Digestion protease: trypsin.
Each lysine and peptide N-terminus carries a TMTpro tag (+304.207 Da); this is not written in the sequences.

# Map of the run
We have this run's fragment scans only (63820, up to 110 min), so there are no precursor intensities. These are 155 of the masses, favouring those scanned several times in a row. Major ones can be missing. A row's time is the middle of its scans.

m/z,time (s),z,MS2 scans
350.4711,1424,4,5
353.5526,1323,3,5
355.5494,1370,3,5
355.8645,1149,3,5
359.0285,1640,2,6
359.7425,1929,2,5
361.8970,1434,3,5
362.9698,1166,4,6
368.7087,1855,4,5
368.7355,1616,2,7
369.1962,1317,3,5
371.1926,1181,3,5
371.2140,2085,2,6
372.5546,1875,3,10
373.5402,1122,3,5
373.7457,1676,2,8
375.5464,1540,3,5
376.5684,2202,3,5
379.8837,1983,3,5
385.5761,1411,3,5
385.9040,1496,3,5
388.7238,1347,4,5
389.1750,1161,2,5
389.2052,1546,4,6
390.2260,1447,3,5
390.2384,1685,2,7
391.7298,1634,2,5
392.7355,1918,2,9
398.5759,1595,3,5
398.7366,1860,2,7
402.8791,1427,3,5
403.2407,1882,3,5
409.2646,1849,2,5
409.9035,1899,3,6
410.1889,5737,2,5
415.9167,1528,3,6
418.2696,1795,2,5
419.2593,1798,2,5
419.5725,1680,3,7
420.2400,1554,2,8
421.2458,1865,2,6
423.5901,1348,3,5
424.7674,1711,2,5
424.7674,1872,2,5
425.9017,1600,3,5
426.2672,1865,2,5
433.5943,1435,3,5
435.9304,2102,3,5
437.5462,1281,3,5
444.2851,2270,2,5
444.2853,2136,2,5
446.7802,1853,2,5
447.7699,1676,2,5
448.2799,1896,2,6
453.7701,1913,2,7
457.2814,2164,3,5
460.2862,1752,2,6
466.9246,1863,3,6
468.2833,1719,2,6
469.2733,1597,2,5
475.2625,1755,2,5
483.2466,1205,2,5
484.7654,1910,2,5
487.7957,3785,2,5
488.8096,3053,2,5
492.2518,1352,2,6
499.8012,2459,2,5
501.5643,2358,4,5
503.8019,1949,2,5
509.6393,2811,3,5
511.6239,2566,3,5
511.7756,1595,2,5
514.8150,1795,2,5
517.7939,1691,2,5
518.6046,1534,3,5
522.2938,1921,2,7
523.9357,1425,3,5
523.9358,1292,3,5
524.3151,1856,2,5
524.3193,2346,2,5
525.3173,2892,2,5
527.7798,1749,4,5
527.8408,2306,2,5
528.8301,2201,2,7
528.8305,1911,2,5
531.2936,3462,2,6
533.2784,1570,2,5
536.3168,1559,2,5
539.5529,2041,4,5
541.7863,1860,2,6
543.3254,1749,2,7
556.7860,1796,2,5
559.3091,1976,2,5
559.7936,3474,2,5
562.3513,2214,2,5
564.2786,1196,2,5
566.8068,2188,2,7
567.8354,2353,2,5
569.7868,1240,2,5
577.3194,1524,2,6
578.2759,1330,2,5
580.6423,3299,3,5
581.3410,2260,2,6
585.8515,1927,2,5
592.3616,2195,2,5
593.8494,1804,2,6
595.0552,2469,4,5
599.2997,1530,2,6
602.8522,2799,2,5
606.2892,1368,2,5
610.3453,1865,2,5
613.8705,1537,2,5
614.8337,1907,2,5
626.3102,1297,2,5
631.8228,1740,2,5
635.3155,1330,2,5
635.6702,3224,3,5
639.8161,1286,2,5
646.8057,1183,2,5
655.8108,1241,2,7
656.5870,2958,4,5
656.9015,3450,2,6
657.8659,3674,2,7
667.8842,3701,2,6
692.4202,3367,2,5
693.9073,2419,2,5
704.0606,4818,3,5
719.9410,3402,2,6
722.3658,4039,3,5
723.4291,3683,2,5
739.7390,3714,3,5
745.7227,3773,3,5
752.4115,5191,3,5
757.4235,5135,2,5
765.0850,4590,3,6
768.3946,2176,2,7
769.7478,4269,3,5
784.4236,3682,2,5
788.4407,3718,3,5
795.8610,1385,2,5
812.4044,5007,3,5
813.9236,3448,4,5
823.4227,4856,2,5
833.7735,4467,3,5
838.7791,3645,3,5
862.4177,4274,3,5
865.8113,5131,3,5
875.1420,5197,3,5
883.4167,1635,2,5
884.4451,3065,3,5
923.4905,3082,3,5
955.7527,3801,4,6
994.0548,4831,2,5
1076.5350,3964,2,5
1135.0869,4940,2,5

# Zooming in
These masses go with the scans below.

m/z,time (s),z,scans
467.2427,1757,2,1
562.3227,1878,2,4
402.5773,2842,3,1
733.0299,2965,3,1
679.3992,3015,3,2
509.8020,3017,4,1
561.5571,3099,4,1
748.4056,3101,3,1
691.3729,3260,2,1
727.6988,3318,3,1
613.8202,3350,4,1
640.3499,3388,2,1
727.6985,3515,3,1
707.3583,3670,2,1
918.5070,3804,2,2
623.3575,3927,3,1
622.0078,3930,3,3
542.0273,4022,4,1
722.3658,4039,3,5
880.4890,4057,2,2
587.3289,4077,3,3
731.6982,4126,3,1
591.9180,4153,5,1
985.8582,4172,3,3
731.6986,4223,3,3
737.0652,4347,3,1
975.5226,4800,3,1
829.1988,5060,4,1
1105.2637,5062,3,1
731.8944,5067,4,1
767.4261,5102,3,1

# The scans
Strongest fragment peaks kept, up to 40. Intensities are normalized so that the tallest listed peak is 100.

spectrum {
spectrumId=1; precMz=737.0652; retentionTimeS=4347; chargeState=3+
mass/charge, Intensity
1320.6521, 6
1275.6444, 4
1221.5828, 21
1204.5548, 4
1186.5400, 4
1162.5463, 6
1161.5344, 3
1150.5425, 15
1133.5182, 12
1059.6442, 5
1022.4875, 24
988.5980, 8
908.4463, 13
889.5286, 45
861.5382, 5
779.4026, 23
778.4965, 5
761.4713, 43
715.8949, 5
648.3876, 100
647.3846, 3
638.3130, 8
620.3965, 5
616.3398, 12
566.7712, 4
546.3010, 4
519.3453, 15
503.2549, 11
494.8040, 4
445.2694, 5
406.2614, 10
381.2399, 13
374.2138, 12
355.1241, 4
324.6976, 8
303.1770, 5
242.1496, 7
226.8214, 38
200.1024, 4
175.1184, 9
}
Call: TLELQVAQNEYLEAQR - 99%
Assignments:
y1 175.1184
internal AQ 200.1024
internal LQ 242.1496
y2 303.1770
y3 374.2138
b1 406.2614
y4 503.2549
b2 519.3453
y9-H2O++ 566.7712
y5 616.3398
a3 620.3965
b3 648.3876
b4 761.4713
y6 779.4026
a5 861.5382
b5 889.5286
y7 908.4463
b6 988.5980
y8 1022.4875
b7 1059.6442
y9-NH3 1133.5182
y9 1150.5425
y10-NH3 1204.5548
y10 1221.5828
y11 1320.6521

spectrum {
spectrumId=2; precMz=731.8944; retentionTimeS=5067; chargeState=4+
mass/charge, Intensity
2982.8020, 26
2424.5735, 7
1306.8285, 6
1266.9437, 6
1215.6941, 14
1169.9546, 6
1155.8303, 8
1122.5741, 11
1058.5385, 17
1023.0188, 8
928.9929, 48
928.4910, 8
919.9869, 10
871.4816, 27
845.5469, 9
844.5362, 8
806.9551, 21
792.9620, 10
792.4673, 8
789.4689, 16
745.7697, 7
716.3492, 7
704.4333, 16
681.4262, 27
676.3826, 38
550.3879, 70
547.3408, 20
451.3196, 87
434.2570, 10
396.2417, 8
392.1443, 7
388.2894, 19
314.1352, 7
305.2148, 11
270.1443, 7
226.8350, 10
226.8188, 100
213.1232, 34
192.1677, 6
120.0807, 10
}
Call: EIELEDKFEN[Deamidated]MGAQMVK - 95%
Assignments:
F immonium 120.0807
tag ion 305.2148
internal FEN[Deamidated] 392.1443
b1 434.2570
y1 451.3196
b2 547.3408
y2 550.3879
b3 676.3826
y3 681.4262
b4 789.4689
y4-NH3 792.4673
b8++ 806.9551
b9++ 871.4816
b10-H2O++ 919.9869
b10++ 928.9929
b12++ 1023.0188
b13++ 1058.5385
b14++ 1122.5741

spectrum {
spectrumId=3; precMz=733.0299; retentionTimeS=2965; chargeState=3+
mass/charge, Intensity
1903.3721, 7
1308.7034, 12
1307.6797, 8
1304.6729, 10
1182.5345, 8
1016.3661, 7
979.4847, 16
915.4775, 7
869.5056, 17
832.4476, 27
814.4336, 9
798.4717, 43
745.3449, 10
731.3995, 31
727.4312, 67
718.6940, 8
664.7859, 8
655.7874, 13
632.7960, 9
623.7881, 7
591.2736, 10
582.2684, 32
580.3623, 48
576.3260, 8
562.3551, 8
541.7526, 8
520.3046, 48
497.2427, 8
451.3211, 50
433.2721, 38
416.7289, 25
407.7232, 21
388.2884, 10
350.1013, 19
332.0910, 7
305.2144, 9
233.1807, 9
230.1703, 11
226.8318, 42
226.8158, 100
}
Call: QSPNTM[Oxidation]SDM[Oxidation]AAFEK - 99%
Assignments:
tag ion 305.2144
internal M[Oxidation]SD-H2O 332.0910
internal M[Oxidation]SD 350.1013
b1 433.2721
y1 451.3211
b2 520.3046
y2-H2O 562.3551
y2 580.3623
y3 727.4312
b4 731.3995
y4 798.4717
b5-H2O 814.4336
b5 832.4476
y5 869.5056
b6 979.4847

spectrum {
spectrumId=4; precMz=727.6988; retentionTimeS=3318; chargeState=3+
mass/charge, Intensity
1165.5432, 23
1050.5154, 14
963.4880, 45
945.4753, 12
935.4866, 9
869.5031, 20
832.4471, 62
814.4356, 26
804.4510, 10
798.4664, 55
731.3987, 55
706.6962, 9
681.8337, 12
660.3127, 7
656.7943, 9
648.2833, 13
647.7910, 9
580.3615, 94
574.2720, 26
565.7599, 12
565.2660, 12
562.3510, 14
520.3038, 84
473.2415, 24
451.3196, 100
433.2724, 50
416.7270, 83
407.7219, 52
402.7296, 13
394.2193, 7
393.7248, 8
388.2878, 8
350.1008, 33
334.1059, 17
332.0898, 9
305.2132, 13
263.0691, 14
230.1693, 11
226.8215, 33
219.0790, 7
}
Against scan 3, this peptide measures about 15.99 Da lighter. Shared peaks include that scan's b1, b2, b4, b5, y1, y2, y4 and y5. Moved by the same mass: that scan's b6 to 963.4880.
Call: QSPNTMSDM[Oxidation]AAFEK - 99%
Assignments:
internal MS 219.0790
internal DM[Oxidation] 263.0691
tag ion 305.2132
internal SDM[Oxidation]-H2O 332.0898
internal MSD 334.1059
internal SDM[Oxidation] 350.1008
b1 433.2724
y1 451.3196
b2 520.3038
y2-H2O 562.3510
y2 580.3615
b4 731.3987
y4 798.4664
a5 804.4510
b5-H2O 814.4356
b5 832.4471
y5 869.5031
a6 935.4866
b6-H2O 945.4753
b6 963.4880
b7 1050.5154
b8 1165.5432

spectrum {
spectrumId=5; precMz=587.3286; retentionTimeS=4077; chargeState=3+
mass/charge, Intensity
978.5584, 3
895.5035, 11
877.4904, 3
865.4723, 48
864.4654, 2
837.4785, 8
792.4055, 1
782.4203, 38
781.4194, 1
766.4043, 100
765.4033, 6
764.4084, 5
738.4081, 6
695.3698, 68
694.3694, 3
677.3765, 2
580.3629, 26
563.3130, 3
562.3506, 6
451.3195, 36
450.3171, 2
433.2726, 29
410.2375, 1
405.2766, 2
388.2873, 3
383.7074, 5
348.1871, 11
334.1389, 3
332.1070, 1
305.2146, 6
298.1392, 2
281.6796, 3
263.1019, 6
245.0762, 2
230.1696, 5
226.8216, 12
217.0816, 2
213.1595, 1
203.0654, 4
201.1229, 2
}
Call: QFDAVLSDEK - 99%
Assignments:
internal LS 201.1229
internal SD 203.0654
internal VL 213.1595
internal DE-CO 217.0816
internal DE 245.0762
internal FD 263.1019
y2-H2O++ 281.6796
tag ion 305.2146
internal SDE 332.1070
internal FDA 334.1389
a1 405.2766
b1 433.2726
y1 451.3195
y2-H2O 562.3506
b2-NH3 563.3130
y2 580.3629
y3-H2O 677.3765
b3 695.3698
a4 738.4081
y4-H2O 764.4084
b4 766.4043
y4 782.4203
a5 837.4785
b5 865.4723
y5-H2O 877.4904
y5 895.5035
b6 978.5584

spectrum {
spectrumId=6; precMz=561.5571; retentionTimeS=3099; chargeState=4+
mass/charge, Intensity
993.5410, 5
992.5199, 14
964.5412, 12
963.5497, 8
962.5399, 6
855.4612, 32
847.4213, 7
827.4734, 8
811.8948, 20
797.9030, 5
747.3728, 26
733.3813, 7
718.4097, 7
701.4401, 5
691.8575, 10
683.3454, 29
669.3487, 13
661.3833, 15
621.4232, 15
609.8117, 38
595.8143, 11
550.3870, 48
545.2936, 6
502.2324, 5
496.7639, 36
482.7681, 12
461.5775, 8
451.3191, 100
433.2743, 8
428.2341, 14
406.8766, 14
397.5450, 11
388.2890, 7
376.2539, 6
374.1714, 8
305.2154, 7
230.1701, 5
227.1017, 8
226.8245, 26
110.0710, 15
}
Call: AGLDGHHPEFQEAVK - 99%
Assignments:
H immonium 110.0710
internal PE 227.1017
tag ion 305.2154
internal PEF 374.1714
b1 376.2539
b9+++ 406.8766
b6++ 428.2341
b2 433.2743
y1 451.3191
b7++ 496.7639
b8++ 545.2936
y2 550.3870
b9++ 609.8117
y3 621.4232
b4 661.3833
b10++ 683.3454
b5 718.4097
b11++ 747.3728
b12++ 811.8948
b13++ 847.4213
b6 855.4612
b7 992.5199

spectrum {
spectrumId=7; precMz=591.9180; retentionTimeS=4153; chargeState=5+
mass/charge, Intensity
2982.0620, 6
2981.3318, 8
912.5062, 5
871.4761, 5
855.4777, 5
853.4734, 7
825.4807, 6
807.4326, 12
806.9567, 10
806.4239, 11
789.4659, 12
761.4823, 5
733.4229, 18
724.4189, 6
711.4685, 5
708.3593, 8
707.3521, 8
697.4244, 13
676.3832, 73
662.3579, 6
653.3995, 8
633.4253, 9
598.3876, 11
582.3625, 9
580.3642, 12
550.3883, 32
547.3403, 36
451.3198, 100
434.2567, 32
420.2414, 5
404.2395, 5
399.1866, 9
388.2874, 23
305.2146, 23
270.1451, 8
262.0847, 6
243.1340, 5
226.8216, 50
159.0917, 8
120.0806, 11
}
Relative to scan 2, the neutral mass is about 31.01 Da heavier. The peaks in common include that scan's b1, b2, b3, b4, b8++, b9++, y1 and y2.
Call: EIELEDKFENM[Oxidation]GAQM[Oxidation]VK - 99%
Assignments:
F immonium 120.0806
internal IE 243.1340
internal NM[Oxidation] 262.0847
tag ion 305.2146
b1 434.2567
y1 451.3198
b2 547.3403
y2 550.3883
y3-CH4SO 633.4253
b3 676.3832
y3 697.4244
b7-H2O++ 724.4189
b7++ 733.4229
y4-CH4SO 761.4823
b4 789.4659
b8++ 806.9567
y4 825.4807
b9++ 871.4761

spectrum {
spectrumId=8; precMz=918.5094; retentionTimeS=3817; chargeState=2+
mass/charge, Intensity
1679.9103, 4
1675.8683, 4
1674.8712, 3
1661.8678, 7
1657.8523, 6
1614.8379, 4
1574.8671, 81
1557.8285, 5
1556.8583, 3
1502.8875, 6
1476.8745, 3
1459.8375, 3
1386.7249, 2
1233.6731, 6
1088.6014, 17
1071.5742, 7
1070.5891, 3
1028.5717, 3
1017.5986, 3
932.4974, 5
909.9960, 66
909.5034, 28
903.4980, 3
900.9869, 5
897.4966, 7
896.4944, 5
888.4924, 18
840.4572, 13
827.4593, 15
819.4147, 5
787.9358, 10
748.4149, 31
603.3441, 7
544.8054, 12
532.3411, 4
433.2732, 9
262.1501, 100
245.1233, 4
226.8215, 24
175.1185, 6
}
Call: QVTDLRSELLDSR - 99%
Assignments:
y1 175.1185
y2-NH3 245.1233
y2 262.1501
b1 433.2732
b2 532.3411
y9++ 544.8054
y5 603.3441
b4 748.4149
b11++ 787.9358
y7 819.4147
parent-H2O++ 909.5034
parent-NH3++ 909.9960
b6 1017.5986
y9-H2O 1070.5891
y9-NH3 1071.5742
y9 1088.6014
b8 1233.6731
y12-NH3 1386.7249
b10 1459.8375
b11-H2O 1556.8583
b11-NH3 1557.8285
b11 1574.8671

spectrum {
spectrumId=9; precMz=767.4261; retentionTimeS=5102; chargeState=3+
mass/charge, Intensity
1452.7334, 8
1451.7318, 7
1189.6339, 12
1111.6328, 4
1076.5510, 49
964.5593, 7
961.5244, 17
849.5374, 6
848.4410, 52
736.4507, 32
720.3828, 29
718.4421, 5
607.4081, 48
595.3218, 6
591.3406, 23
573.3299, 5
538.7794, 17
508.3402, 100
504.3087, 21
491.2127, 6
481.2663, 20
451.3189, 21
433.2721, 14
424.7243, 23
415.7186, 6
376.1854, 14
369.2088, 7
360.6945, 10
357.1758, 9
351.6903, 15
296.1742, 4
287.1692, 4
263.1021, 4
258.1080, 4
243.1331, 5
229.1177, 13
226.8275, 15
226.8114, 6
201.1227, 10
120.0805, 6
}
Call: QASEQIDLFDIEVGK - 99%
Assignments:
F immonium 120.0805
internal ID-CO 201.1227
internal ID 229.1177
internal IE 243.1331
internal EQ 258.1080
internal FD 263.1021
internal QID 357.1758
internal DLF 376.1854
b1 433.2721
y1 451.3189
internal DLFD 491.2127
b2 504.3087
y2 508.3402
b3-H2O 573.3299
b3 591.3406
y3 607.4081
y4-H2O 718.4421
b4 720.3828
y4 736.4507
b5 848.4410
y5 849.5374
b6 961.5244
y6 964.5593
b7 1076.5510
y7 1111.6328
b8 1189.6339
b10 1451.7318
b10 M+1 1452.7334

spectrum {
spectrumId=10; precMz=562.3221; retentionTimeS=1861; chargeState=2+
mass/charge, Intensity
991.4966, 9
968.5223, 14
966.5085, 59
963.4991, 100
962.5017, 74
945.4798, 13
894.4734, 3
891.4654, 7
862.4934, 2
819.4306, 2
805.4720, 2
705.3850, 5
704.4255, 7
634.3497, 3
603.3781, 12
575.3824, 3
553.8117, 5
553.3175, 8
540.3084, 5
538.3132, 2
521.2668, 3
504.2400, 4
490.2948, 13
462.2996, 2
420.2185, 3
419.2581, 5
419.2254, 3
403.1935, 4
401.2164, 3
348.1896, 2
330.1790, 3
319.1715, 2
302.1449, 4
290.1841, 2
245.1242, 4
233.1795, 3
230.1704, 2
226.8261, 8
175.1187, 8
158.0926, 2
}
Call: NAITTGSR - 99%
Assignments:
y1-NH3 158.0926
y1 175.1187
y2-NH3 245.1242
y3-NH3 302.1449
y3 319.1715
y4-NH3 403.1935
b1 419.2581
y4 420.2185
a2 462.2996
b2 490.2948
y5-NH3 504.2400
y5 521.2668
parent-H2O++ 553.3175
parent-NH3++ 553.8117
a3 575.3824
b3 603.3781
y6 634.3497
b4 704.4255
y7 705.3850
b5 805.4720
b6 862.4934

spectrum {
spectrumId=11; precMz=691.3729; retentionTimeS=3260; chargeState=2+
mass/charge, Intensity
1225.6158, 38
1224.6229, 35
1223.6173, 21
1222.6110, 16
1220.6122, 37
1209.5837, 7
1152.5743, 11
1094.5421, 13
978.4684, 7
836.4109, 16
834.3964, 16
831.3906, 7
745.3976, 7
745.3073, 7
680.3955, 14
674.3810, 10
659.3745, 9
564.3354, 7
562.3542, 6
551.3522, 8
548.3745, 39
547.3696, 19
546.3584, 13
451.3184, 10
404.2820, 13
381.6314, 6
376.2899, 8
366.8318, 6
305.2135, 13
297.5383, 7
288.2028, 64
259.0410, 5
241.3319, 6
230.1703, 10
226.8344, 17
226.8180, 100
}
Call: none found

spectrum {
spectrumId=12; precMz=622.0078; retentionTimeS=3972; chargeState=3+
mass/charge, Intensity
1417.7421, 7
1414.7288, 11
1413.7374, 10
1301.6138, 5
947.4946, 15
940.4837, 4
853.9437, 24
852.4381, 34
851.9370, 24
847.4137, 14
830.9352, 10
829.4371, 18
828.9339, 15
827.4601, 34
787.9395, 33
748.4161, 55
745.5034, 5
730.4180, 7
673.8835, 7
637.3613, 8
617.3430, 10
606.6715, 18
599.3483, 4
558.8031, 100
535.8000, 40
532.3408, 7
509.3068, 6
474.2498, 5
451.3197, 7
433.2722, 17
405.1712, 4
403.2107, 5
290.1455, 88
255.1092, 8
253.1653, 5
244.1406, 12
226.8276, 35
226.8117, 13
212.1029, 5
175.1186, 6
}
Relative to scan 8, this peptide measures about 28.00 Da heavier. The peaks in common include that scan's b1, b2, b4, b11++ and y1. Moved by the same mass, divided by the ion's charge: scan 8's y2 to 290.1455, y7 to 847.4137, y9++ to 558.8031.
Call: QVTDLRSELLDS[Formyl]R - 90%
Assignments:
y1 175.1186
internal RS 244.1406
y2 290.1455
y3 405.1712
b1 433.2722
b6++ 509.3068
b2 532.3408
y9++ 558.8031
b8++ 617.3430
b9++ 673.8835
b10++ 730.4180
b4 748.4161
b11++ 787.9395
y7 847.4137
y12-H2O 1413.7374
y12-H2O M+1 1414.7288

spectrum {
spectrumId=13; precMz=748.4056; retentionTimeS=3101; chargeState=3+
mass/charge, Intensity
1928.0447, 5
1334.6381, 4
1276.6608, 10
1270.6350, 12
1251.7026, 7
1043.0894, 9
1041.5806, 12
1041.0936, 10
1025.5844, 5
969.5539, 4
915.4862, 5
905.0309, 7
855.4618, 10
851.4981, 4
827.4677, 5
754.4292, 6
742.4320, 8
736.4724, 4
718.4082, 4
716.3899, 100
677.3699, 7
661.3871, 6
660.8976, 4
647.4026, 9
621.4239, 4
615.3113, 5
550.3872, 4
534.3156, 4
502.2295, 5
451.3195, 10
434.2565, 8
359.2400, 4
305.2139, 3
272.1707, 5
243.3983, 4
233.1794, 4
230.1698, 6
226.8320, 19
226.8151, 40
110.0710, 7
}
Same neutral mass as scan 6, at another charge and at about the same time. Shared peaks include scan 6's b4, b5, b6, y1, y2 and y3.
Call: AGLDGHHPEFQEAVK - 90%
Assignments:
H immonium 110.0710
tag ion 305.2139
y1 451.3195
y2 550.3872
y3 621.4239
b4 661.3871
b5 718.4082
a6 827.4677
b6 855.4618
y6 1025.5844
y8 1251.7026

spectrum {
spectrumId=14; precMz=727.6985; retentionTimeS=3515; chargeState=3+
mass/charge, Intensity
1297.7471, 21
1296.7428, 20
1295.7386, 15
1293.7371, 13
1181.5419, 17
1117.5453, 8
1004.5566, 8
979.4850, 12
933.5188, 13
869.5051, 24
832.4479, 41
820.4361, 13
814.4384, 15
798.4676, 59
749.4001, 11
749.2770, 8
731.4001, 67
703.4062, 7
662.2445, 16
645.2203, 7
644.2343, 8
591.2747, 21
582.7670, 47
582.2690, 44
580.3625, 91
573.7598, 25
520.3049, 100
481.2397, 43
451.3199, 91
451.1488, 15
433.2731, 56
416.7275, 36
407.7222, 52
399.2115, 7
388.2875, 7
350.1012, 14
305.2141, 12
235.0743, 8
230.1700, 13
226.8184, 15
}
The same precursor as scan 4, but 3 min later. A modification may sit on another residue here, which would move the fragments between the two sites. The peaks in common include that scan's b1, b2, b4, b5, y1, y2, y4 and y5.
Call: QSPNTM[Oxidation]SDMAAFEK - 99%
Assignments:
internal M[Oxidation]S 235.0743
tag ion 305.2141
internal M[Oxidation]SD 350.1012
b1 433.2731
internal TM[Oxidation]SD 451.1488
y1 451.3199
b2 520.3049
y2 580.3625
internal PNTM[Oxidation]SD 662.2445
a4 703.4062
b4 731.4001
y4 798.4676
b5-H2O 814.4384
b5 832.4479
y5 869.5051
b6 979.4850
b8-CH4SO 1117.5453
b8 1181.5419
Further peaks fit a co-eluting peptide: SVEEALAK (2+, m/z 727.94): b4 749.4001, b5 820.4361, b6 933.5188, b7 1004.5566

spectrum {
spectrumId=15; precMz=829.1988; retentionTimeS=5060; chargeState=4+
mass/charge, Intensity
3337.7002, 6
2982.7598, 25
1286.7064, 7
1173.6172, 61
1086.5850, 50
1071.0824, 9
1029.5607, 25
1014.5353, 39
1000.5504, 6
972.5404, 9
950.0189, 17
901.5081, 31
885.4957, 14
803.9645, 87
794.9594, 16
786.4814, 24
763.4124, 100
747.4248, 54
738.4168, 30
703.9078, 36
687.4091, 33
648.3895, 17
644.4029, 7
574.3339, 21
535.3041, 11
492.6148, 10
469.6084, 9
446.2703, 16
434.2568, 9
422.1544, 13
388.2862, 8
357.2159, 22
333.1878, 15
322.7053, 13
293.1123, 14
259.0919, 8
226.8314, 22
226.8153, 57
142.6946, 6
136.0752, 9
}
Call: ETLDPNKSIYEELSGGADVIQLGTR - 99%
Assignments:
Y immonium 136.0752
internal EE 259.0919
internal YE 293.1123
y3 333.1878
internal YEE 422.1544
b1 434.2568
y4 446.2703
b2 535.3041
y5 574.3339
internal PNK 644.4029
b3 648.3895
y6 687.4091
b7++ 703.9078
b8-H2O++ 738.4168
b8++ 747.4248
b4 763.4124
y7 786.4814
b9-H2O++ 794.9594
b9++ 803.9645
b10++ 885.4957
y8 901.5081
b11++ 950.0189
y9 972.5404
b12++ 1014.5353
y10 1029.5607
b13++ 1071.0824
y11 1086.5850
y12 1173.6172
y13 1286.7064

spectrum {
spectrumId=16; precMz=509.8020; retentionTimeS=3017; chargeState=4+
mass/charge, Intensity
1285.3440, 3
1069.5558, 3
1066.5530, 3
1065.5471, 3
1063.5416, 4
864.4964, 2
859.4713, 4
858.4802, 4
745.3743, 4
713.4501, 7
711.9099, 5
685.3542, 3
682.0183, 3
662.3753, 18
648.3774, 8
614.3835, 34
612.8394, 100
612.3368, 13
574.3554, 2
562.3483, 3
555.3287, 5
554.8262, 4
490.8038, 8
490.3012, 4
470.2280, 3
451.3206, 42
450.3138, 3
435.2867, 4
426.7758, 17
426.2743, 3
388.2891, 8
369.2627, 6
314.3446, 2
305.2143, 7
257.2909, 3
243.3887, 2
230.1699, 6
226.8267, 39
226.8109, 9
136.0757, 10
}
Call: KDQEDVVYK - 99%
Assignments:
Y immonium 136.0757
tag ion 305.2143
b1++ 369.2627
b2++ 426.7758
y1 451.3206
b3++ 490.8038
b4++ 555.3287
b5++ 612.8394
y2 614.3835
b6++ 662.3753
b7++ 711.9099
y3 713.4501

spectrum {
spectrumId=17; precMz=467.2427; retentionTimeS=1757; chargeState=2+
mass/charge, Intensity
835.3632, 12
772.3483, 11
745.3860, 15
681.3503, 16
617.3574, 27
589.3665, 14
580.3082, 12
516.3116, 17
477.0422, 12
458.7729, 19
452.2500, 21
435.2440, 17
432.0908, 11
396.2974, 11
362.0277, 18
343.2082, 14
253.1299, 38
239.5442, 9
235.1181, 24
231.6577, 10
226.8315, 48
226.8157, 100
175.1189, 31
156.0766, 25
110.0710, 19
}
Call: unidentified

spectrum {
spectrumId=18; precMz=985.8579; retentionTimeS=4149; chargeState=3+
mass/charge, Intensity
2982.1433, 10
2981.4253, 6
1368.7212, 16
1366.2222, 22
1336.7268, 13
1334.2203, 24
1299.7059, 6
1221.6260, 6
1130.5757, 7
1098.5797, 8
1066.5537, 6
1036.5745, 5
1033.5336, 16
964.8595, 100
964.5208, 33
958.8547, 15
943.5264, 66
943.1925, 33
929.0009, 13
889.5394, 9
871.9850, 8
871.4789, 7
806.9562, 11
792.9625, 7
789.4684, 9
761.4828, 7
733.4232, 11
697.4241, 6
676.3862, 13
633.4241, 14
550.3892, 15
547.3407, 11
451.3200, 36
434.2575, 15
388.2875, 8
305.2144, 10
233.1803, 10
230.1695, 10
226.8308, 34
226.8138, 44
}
The same neutral mass as scan 7, in a different charge state and at about the same time. Shared peaks include that scan's b3, b4, b7++, b8++, b9++, y1, y2 and y3.
Call: EIELEDKFENM[Oxidation]GAQM[Oxidation]VK - 99%
Assignments:
tag ion 305.2144
b1 434.2575
y1 451.3200
b2 547.3407
y2 550.3892
y3-CH4SO 633.4241
b3 676.3862
y3 697.4241
b7++ 733.4232
y4-CH4SO 761.4828
b4 789.4684
b8++ 806.9562
b9++ 871.4789
b9++ M+1 871.9850
y6-CH4SO 889.5394
parent-CH4SO+++ 964.5208
parent-CH4SO+++ M+1 964.8595
b6 1033.5336
y7-CH4SO 1036.5745

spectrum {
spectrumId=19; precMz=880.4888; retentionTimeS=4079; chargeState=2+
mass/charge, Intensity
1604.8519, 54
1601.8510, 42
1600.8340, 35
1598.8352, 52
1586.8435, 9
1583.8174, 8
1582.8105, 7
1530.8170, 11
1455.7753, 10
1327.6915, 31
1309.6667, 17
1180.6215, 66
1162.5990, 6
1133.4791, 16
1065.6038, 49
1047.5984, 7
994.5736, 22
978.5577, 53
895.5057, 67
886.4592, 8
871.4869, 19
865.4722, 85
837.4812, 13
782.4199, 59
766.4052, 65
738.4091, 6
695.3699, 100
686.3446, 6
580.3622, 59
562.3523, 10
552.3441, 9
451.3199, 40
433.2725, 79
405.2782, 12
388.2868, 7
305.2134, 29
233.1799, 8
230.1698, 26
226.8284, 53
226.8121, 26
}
The same neutral mass as scan 5, in a different charge state and at about the same time. The peaks in common include that scan's b3, b4, b5, b6, y1, y2, y4 and y5.
Call: QFDAVLSDEK - 99%
Assignments:
tag ion 305.2134
a1 405.2782
b1 433.2725
y1 451.3199
a2 552.3441
y2-H2O 562.3523
y2 580.3622
b3 695.3699
a4 738.4091
b4 766.4052
y4 782.4199
a5 837.4812
b5 865.4722
parent-H2O++ 871.4869
y5 895.5057
b6 978.5577
y6 994.5736
b8-H2O 1162.5990
b8 1180.6215
b9 1309.6667

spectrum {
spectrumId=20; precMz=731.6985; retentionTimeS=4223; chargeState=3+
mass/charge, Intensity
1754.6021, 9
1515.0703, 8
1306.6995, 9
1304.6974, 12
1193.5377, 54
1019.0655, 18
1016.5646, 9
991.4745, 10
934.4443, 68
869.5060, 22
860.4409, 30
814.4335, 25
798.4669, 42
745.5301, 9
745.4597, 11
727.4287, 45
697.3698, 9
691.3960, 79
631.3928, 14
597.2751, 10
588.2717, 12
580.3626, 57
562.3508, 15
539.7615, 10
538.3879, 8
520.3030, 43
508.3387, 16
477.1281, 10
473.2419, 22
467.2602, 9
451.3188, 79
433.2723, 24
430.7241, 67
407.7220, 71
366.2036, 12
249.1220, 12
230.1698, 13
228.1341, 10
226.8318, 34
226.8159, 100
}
Relative to scan 3, this peptide measures about 3.99 Da lighter. Recurring here: that scan's b1, b2, y1, y2, y3, y4 and y5.
Call: QSPNT[Formyl]MSDMAAFEK - 85%
Assignments:
b1 433.2723
y1 451.3188
b2 520.3030
y2-H2O 562.3508
y2 580.3626
y3 727.4287
y4 798.4669
b5 860.4409
y5 869.5060
b6 991.4745
b8 1193.5377

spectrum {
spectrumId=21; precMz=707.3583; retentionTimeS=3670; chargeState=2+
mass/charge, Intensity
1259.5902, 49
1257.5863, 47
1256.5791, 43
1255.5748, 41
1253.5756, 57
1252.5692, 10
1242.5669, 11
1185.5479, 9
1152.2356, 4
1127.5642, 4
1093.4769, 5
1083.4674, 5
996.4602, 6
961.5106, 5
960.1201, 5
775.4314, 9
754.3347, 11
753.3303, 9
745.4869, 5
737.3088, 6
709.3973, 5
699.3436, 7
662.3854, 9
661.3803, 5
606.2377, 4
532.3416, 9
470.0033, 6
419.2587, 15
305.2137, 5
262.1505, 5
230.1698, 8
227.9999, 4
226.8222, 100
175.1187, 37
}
Call: NLENWYDR - 99%
Assignments:
y1 175.1187
tag ion 305.2137
b1 419.2587
b2 532.3416
b3 661.3803
y5 753.3303
b4 775.4314
b5 961.5106

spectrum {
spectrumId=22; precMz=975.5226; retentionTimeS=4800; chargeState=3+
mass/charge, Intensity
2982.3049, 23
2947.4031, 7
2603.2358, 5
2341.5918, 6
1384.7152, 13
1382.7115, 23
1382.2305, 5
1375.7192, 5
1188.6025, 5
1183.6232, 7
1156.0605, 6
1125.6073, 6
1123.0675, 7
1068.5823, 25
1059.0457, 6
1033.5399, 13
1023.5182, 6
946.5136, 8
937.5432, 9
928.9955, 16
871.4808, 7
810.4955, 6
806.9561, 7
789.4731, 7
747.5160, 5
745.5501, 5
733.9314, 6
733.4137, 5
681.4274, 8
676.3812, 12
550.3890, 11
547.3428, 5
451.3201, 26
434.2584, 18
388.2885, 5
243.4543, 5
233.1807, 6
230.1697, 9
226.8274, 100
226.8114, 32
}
Same neutral mass as scan 2, at another charge, but 4 min earlier. Recurring here: scan 2's b3, b4, b8++, b9++, b10++, y1, y2 and y3.
Call: EIELEDKFEN[Deamidated]MGAQMVK - 99%
Assignments:
b1 434.2584
y1 451.3201
b2 547.3428
y2 550.3890
b3 676.3812
y3 681.4274
b7++ 733.4137
b4 789.4731
b8++ 806.9561
b9++ 871.4808
b10++ 928.9955
y6 937.5432
y11++ 946.5136
b6 1033.5399
y7 1068.5823
y8 1183.6232

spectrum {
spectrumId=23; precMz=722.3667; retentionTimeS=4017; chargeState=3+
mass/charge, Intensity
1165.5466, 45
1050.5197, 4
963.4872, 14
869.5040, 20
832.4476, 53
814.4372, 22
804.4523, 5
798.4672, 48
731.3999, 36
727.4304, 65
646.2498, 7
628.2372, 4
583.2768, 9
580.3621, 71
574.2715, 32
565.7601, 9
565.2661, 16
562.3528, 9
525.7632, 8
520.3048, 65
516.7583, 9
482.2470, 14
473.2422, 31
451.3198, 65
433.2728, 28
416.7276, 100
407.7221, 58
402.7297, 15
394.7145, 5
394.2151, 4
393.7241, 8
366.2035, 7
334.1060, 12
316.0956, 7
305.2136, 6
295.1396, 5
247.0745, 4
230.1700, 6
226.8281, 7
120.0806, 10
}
Relative to scan 14, this peptide measures about 16.00 Da lighter. Shared peaks include that scan's b1, b2, b4, b5, y1, y2, y4 and y5. Moved by the same mass: that scan's b6 to 963.4872, b8 to 1165.5466.
Call: QSPNTMSDMAAFEK - 99%
Assignments:
F immonium 120.0806
internal DM 247.0745
tag ion 305.2136
internal MSD-H2O 316.0956
internal MSD 334.1060
b1 433.2728
y1 451.3198
b2 520.3048
y2-H2O 562.3528
y2 580.3621
internal PNTMSD 646.2498
y3 727.4304
b4 731.3999
y4 798.4672
a5 804.4523
b5-H2O 814.4372
b5 832.4476
y5 869.5040
b6 963.4872
b7 1050.5197
b8 1165.5466

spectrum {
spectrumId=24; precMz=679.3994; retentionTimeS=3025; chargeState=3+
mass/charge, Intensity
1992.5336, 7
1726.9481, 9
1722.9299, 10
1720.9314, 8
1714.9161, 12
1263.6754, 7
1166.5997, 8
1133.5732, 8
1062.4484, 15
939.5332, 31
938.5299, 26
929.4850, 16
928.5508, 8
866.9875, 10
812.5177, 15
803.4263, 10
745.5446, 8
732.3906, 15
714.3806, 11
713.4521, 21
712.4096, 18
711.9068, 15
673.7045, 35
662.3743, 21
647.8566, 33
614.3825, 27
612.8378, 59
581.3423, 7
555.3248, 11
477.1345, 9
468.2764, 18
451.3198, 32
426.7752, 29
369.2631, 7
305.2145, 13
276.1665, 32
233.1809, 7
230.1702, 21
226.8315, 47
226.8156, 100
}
Same neutral mass as scan 16, in a different charge state and at about the same time. Shared peaks include that scan's b2++, b4++, b5++, b6++, b7++, y1, y2 and y3.
Call: KDQEDVVYK - 99%
Assignments:
tag ion 305.2145
b1++ 369.2631
b2++ 426.7752
y1 451.3198
b4++ 555.3248
b5++ 612.8378
y2 614.3825
b6++ 662.3743
b7++ 711.9068
b7++ M+1 712.4096
y3 713.4521
y4 812.5177

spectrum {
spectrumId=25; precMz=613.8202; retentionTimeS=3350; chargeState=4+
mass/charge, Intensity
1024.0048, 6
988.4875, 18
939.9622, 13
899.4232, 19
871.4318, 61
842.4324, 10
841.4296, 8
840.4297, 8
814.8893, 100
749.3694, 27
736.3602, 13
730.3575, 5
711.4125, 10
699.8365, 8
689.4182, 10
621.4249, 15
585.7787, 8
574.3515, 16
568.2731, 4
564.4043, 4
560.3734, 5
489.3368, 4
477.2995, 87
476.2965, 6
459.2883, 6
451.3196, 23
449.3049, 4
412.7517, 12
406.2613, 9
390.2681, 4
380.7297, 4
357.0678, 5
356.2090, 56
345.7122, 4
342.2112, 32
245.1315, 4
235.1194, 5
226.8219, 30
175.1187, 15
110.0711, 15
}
Call: TAPHIMVVERDYPATYER - 99%
Assignments:
H immonium 110.0711
y1 175.1187
internal PH 235.1194
internal IM 245.1315
b4++ 356.2090
b1 406.2613
b5++ 412.7517
a2 449.3049
b2-H2O 459.2883
b2 477.2995
y4 568.2731
b3 574.3515
y9++ 585.7787
y11++ 699.8365
b4 711.4125
y6 736.3602
y12++ 749.3694
y13++ 814.8893
y14++ 871.4318
y7 899.4232
y15++ 939.9622
y16++ 988.4875
y17++ 1024.0048

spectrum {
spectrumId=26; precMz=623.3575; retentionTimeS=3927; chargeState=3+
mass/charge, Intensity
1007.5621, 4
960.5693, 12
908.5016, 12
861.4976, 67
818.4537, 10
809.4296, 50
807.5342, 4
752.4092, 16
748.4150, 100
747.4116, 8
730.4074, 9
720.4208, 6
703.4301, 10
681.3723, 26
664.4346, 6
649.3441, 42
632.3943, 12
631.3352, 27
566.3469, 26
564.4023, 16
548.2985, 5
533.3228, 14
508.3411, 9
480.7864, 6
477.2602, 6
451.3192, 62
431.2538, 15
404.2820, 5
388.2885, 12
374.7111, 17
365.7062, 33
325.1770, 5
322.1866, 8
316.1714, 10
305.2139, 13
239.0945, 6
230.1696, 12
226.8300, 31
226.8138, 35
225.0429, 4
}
Call: GDATVLVVGADDK - 99%
Assignments:
tag ion 305.2139
y1 451.3192
b2 477.2602
b3 548.2985
y2 566.3469
b4-H2O 631.3352
b4 649.3441
y3 681.3723
a5 720.4208
b5-H2O 730.4074
b5 748.4150
y4 752.4092
y5 809.4296
b6 861.4976
y6 908.5016
b7 960.5693
y7 1007.5621

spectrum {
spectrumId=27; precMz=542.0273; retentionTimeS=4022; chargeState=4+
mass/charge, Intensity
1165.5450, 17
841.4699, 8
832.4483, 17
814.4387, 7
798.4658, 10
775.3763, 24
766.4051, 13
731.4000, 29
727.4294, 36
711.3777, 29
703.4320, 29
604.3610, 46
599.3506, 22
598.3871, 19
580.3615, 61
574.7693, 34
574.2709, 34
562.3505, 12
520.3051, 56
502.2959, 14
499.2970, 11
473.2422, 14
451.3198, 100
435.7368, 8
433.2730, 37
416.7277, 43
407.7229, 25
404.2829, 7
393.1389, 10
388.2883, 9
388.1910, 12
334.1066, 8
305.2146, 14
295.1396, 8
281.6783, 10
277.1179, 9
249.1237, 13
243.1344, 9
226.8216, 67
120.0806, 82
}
The same neutral mass as scan 23, in a different charge state and at about the same time. Recurring here: scan 23's b2, b4, b5, b8, y1, y2, y3 and y4.
Call: QSPNTMSDMAAFEK - 99%
Assignments:
F immonium 120.0806
internal FE-CO 249.1237
internal FE 277.1179
y2-H2O++ 281.6783
tag ion 305.2146
internal MSD 334.1066
b1 433.2730
y1 451.3198
b2-H2O 502.2959
b2 520.3051
y2-H2O 562.3505
y2 580.3615
b3-H2O 599.3506
y3 727.4294
b4 731.4000
y4 798.4658
b5-H2O 814.4387
b5 832.4483
b8 1165.5450

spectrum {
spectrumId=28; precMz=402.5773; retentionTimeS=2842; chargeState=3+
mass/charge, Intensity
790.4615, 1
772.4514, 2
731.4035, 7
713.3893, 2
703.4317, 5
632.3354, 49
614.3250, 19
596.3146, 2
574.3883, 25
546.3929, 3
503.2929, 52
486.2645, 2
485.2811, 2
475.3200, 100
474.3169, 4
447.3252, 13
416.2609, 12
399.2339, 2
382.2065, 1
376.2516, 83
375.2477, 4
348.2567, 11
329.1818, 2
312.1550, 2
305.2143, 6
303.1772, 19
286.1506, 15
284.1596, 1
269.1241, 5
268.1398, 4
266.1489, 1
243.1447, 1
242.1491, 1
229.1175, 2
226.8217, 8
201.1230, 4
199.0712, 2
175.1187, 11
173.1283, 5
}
Call: AVVESIQR - 99%
Assignments:
internal SI-CO 173.1283
y1 175.1187
internal SI 201.1230
internal VE 229.1175
internal IQ 242.1491
y4-H2O++ 243.1447
y2-NH3 286.1506
y2 303.1772
tag ion 305.2143
internal SIQ 329.1818
a1 348.2567
b1 376.2516
y3-NH3 399.2339
y3 416.2609
a2 447.3252
b2 475.3200
y4-H2O 485.2811
y4-NH3 486.2645
y4 503.2929
a3 546.3929
b3 574.3883
y5-H2O 614.3250
y5 632.3354
b4 703.4317
y6-H2O 713.3893
y6 731.4035
b5-H2O 772.4514
b5 790.4615

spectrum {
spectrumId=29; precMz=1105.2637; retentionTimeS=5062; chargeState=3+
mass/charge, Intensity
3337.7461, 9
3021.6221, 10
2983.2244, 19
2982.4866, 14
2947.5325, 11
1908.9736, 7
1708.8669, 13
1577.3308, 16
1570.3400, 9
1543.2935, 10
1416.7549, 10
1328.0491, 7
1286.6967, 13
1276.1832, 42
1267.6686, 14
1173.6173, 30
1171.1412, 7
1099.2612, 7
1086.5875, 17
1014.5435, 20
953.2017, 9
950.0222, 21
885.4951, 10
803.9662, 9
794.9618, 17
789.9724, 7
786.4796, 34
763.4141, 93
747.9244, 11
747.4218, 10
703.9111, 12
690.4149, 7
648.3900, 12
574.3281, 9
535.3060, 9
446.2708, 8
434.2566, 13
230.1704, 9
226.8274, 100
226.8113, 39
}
The same neutral mass as scan 15, in a different charge state and at about the same time. Recurring here: scan 15's b11++, b12++, y4, y5, y7, y11, y12 and y13.
Call: ETLDPNKSIYEELSGGADVIQLGTR - 99%
Assignments:
b1 434.2566
y4 446.2708
b2 535.3060
y5 574.3281
b3 648.3900
b7++ 703.9111
b8++ 747.4218
b8++ M+1 747.9244
b4 763.4141
y7 786.4796
b9-H2O++ 794.9618
b9++ 803.9662
b10++ 885.4951
b11++ 950.0222
b12++ 1014.5435
y11 1086.5875
parent-H2O+++ 1099.2612
y12 1173.6173
y21-NH3++ 1267.6686
y21++ 1276.1832
y13 1286.6967
b24++ 1570.3400
b23-NH3 3021.6221

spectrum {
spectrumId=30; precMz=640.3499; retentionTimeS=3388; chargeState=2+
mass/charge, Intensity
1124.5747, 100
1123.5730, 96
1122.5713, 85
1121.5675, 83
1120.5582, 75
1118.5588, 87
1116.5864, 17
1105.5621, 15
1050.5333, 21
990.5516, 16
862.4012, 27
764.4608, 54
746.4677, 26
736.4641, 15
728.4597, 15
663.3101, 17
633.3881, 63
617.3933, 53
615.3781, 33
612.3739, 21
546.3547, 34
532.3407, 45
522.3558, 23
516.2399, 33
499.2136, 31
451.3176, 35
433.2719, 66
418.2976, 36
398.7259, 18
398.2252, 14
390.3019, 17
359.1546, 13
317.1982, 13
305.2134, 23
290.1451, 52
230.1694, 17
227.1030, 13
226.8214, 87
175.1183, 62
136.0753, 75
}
Call: LQAFPEDR - 99%
Assignments:
y1 175.1183
y2 290.1451
tag ion 305.2134
a1 390.3019
b1 418.2976
y4-NH3 499.2136
y4 516.2399
b2 546.3547
b3 617.3933
y5 663.3101
a4 736.4641
b4 764.4608
y7 862.4012
b6 990.5516

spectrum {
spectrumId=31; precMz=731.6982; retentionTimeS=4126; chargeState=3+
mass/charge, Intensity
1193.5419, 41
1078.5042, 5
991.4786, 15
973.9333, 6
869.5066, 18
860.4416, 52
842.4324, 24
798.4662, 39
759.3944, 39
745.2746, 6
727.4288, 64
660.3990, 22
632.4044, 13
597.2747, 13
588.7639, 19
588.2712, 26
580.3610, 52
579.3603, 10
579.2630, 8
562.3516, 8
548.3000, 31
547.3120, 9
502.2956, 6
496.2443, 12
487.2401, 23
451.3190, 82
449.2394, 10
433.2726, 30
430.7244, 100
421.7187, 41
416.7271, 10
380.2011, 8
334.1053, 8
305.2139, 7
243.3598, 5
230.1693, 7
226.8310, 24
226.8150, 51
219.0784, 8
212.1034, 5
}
The same precursor as scan 20, but 2 min earlier. A modification may sit on another residue here, which would move the fragments between the two sites. The peaks in common include that scan's b5, b6, b8, y1, y2, y3, y4 and y5.
Call: QS[Formyl]PNTMSDMAAFEK - 90%
Assignments:
internal PN 212.1034
internal MS 219.0784
tag ion 305.2139
internal MSD 334.1053
b1 433.2726
y1 451.3190
b2 548.3000
y2-H2O 562.3516
y2 580.3610
y3 727.4288
b4 759.3944
y4 798.4662
b5-H2O 842.4324
b5 860.4416
y5 869.5066
b6 991.4786
b7 1078.5042
b8 1193.5419

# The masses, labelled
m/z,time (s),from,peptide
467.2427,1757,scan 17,unlabelled
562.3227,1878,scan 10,NAITTGSR
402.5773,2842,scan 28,AVVESIQR
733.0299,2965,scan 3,QSPNTM[Oxidation]SDM[Oxidation]AAFEK
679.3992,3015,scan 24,KDQEDVVYK
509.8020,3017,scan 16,KDQEDVVYK
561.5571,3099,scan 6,AGLDGHHPEFQEAVK
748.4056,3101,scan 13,AGLDGHHPEFQEAVK
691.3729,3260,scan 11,unlabelled
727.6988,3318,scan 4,QSPNTMSDM[Oxidation]AAFEK
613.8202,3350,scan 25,TAPHIMVVERDYPATYER
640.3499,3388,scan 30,LQAFPEDR
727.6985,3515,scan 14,QSPNTM[Oxidation]SDMAAFEK
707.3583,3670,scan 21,NLENWYDR
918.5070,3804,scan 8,QVTDLRSELLDSR
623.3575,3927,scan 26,GDATVLVVGADDK
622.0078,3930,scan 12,QVTDLRSELLDS[Formyl]R
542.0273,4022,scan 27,QSPNTMSDMAAFEK
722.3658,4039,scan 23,QSPNTMSDMAAFEK
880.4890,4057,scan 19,QFDAVLSDEK
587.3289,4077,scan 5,QFDAVLSDEK
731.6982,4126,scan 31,QS[Formyl]PNTMSDMAAFEK
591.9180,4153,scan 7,EIELEDKFENM[Oxidation]GAQM[Oxidation]VK
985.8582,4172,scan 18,EIELEDKFENM[Oxidation]GAQM[Oxidation]VK
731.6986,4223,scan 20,QSPNT[Formyl]MSDMAAFEK
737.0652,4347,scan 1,TLELQVAQNEYLEAQR
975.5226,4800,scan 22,EIELEDKFEN[Deamidated]MGAQMVK
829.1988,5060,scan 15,ETLDPNKSIYEELSGGADVIQLGTR
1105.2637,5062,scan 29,ETLDPNKSIYEELSGGADVIQLGTR
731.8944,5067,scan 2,EIELEDKFEN[Deamidated]MGAQMVK
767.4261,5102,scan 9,QASEQIDLFDIEVGK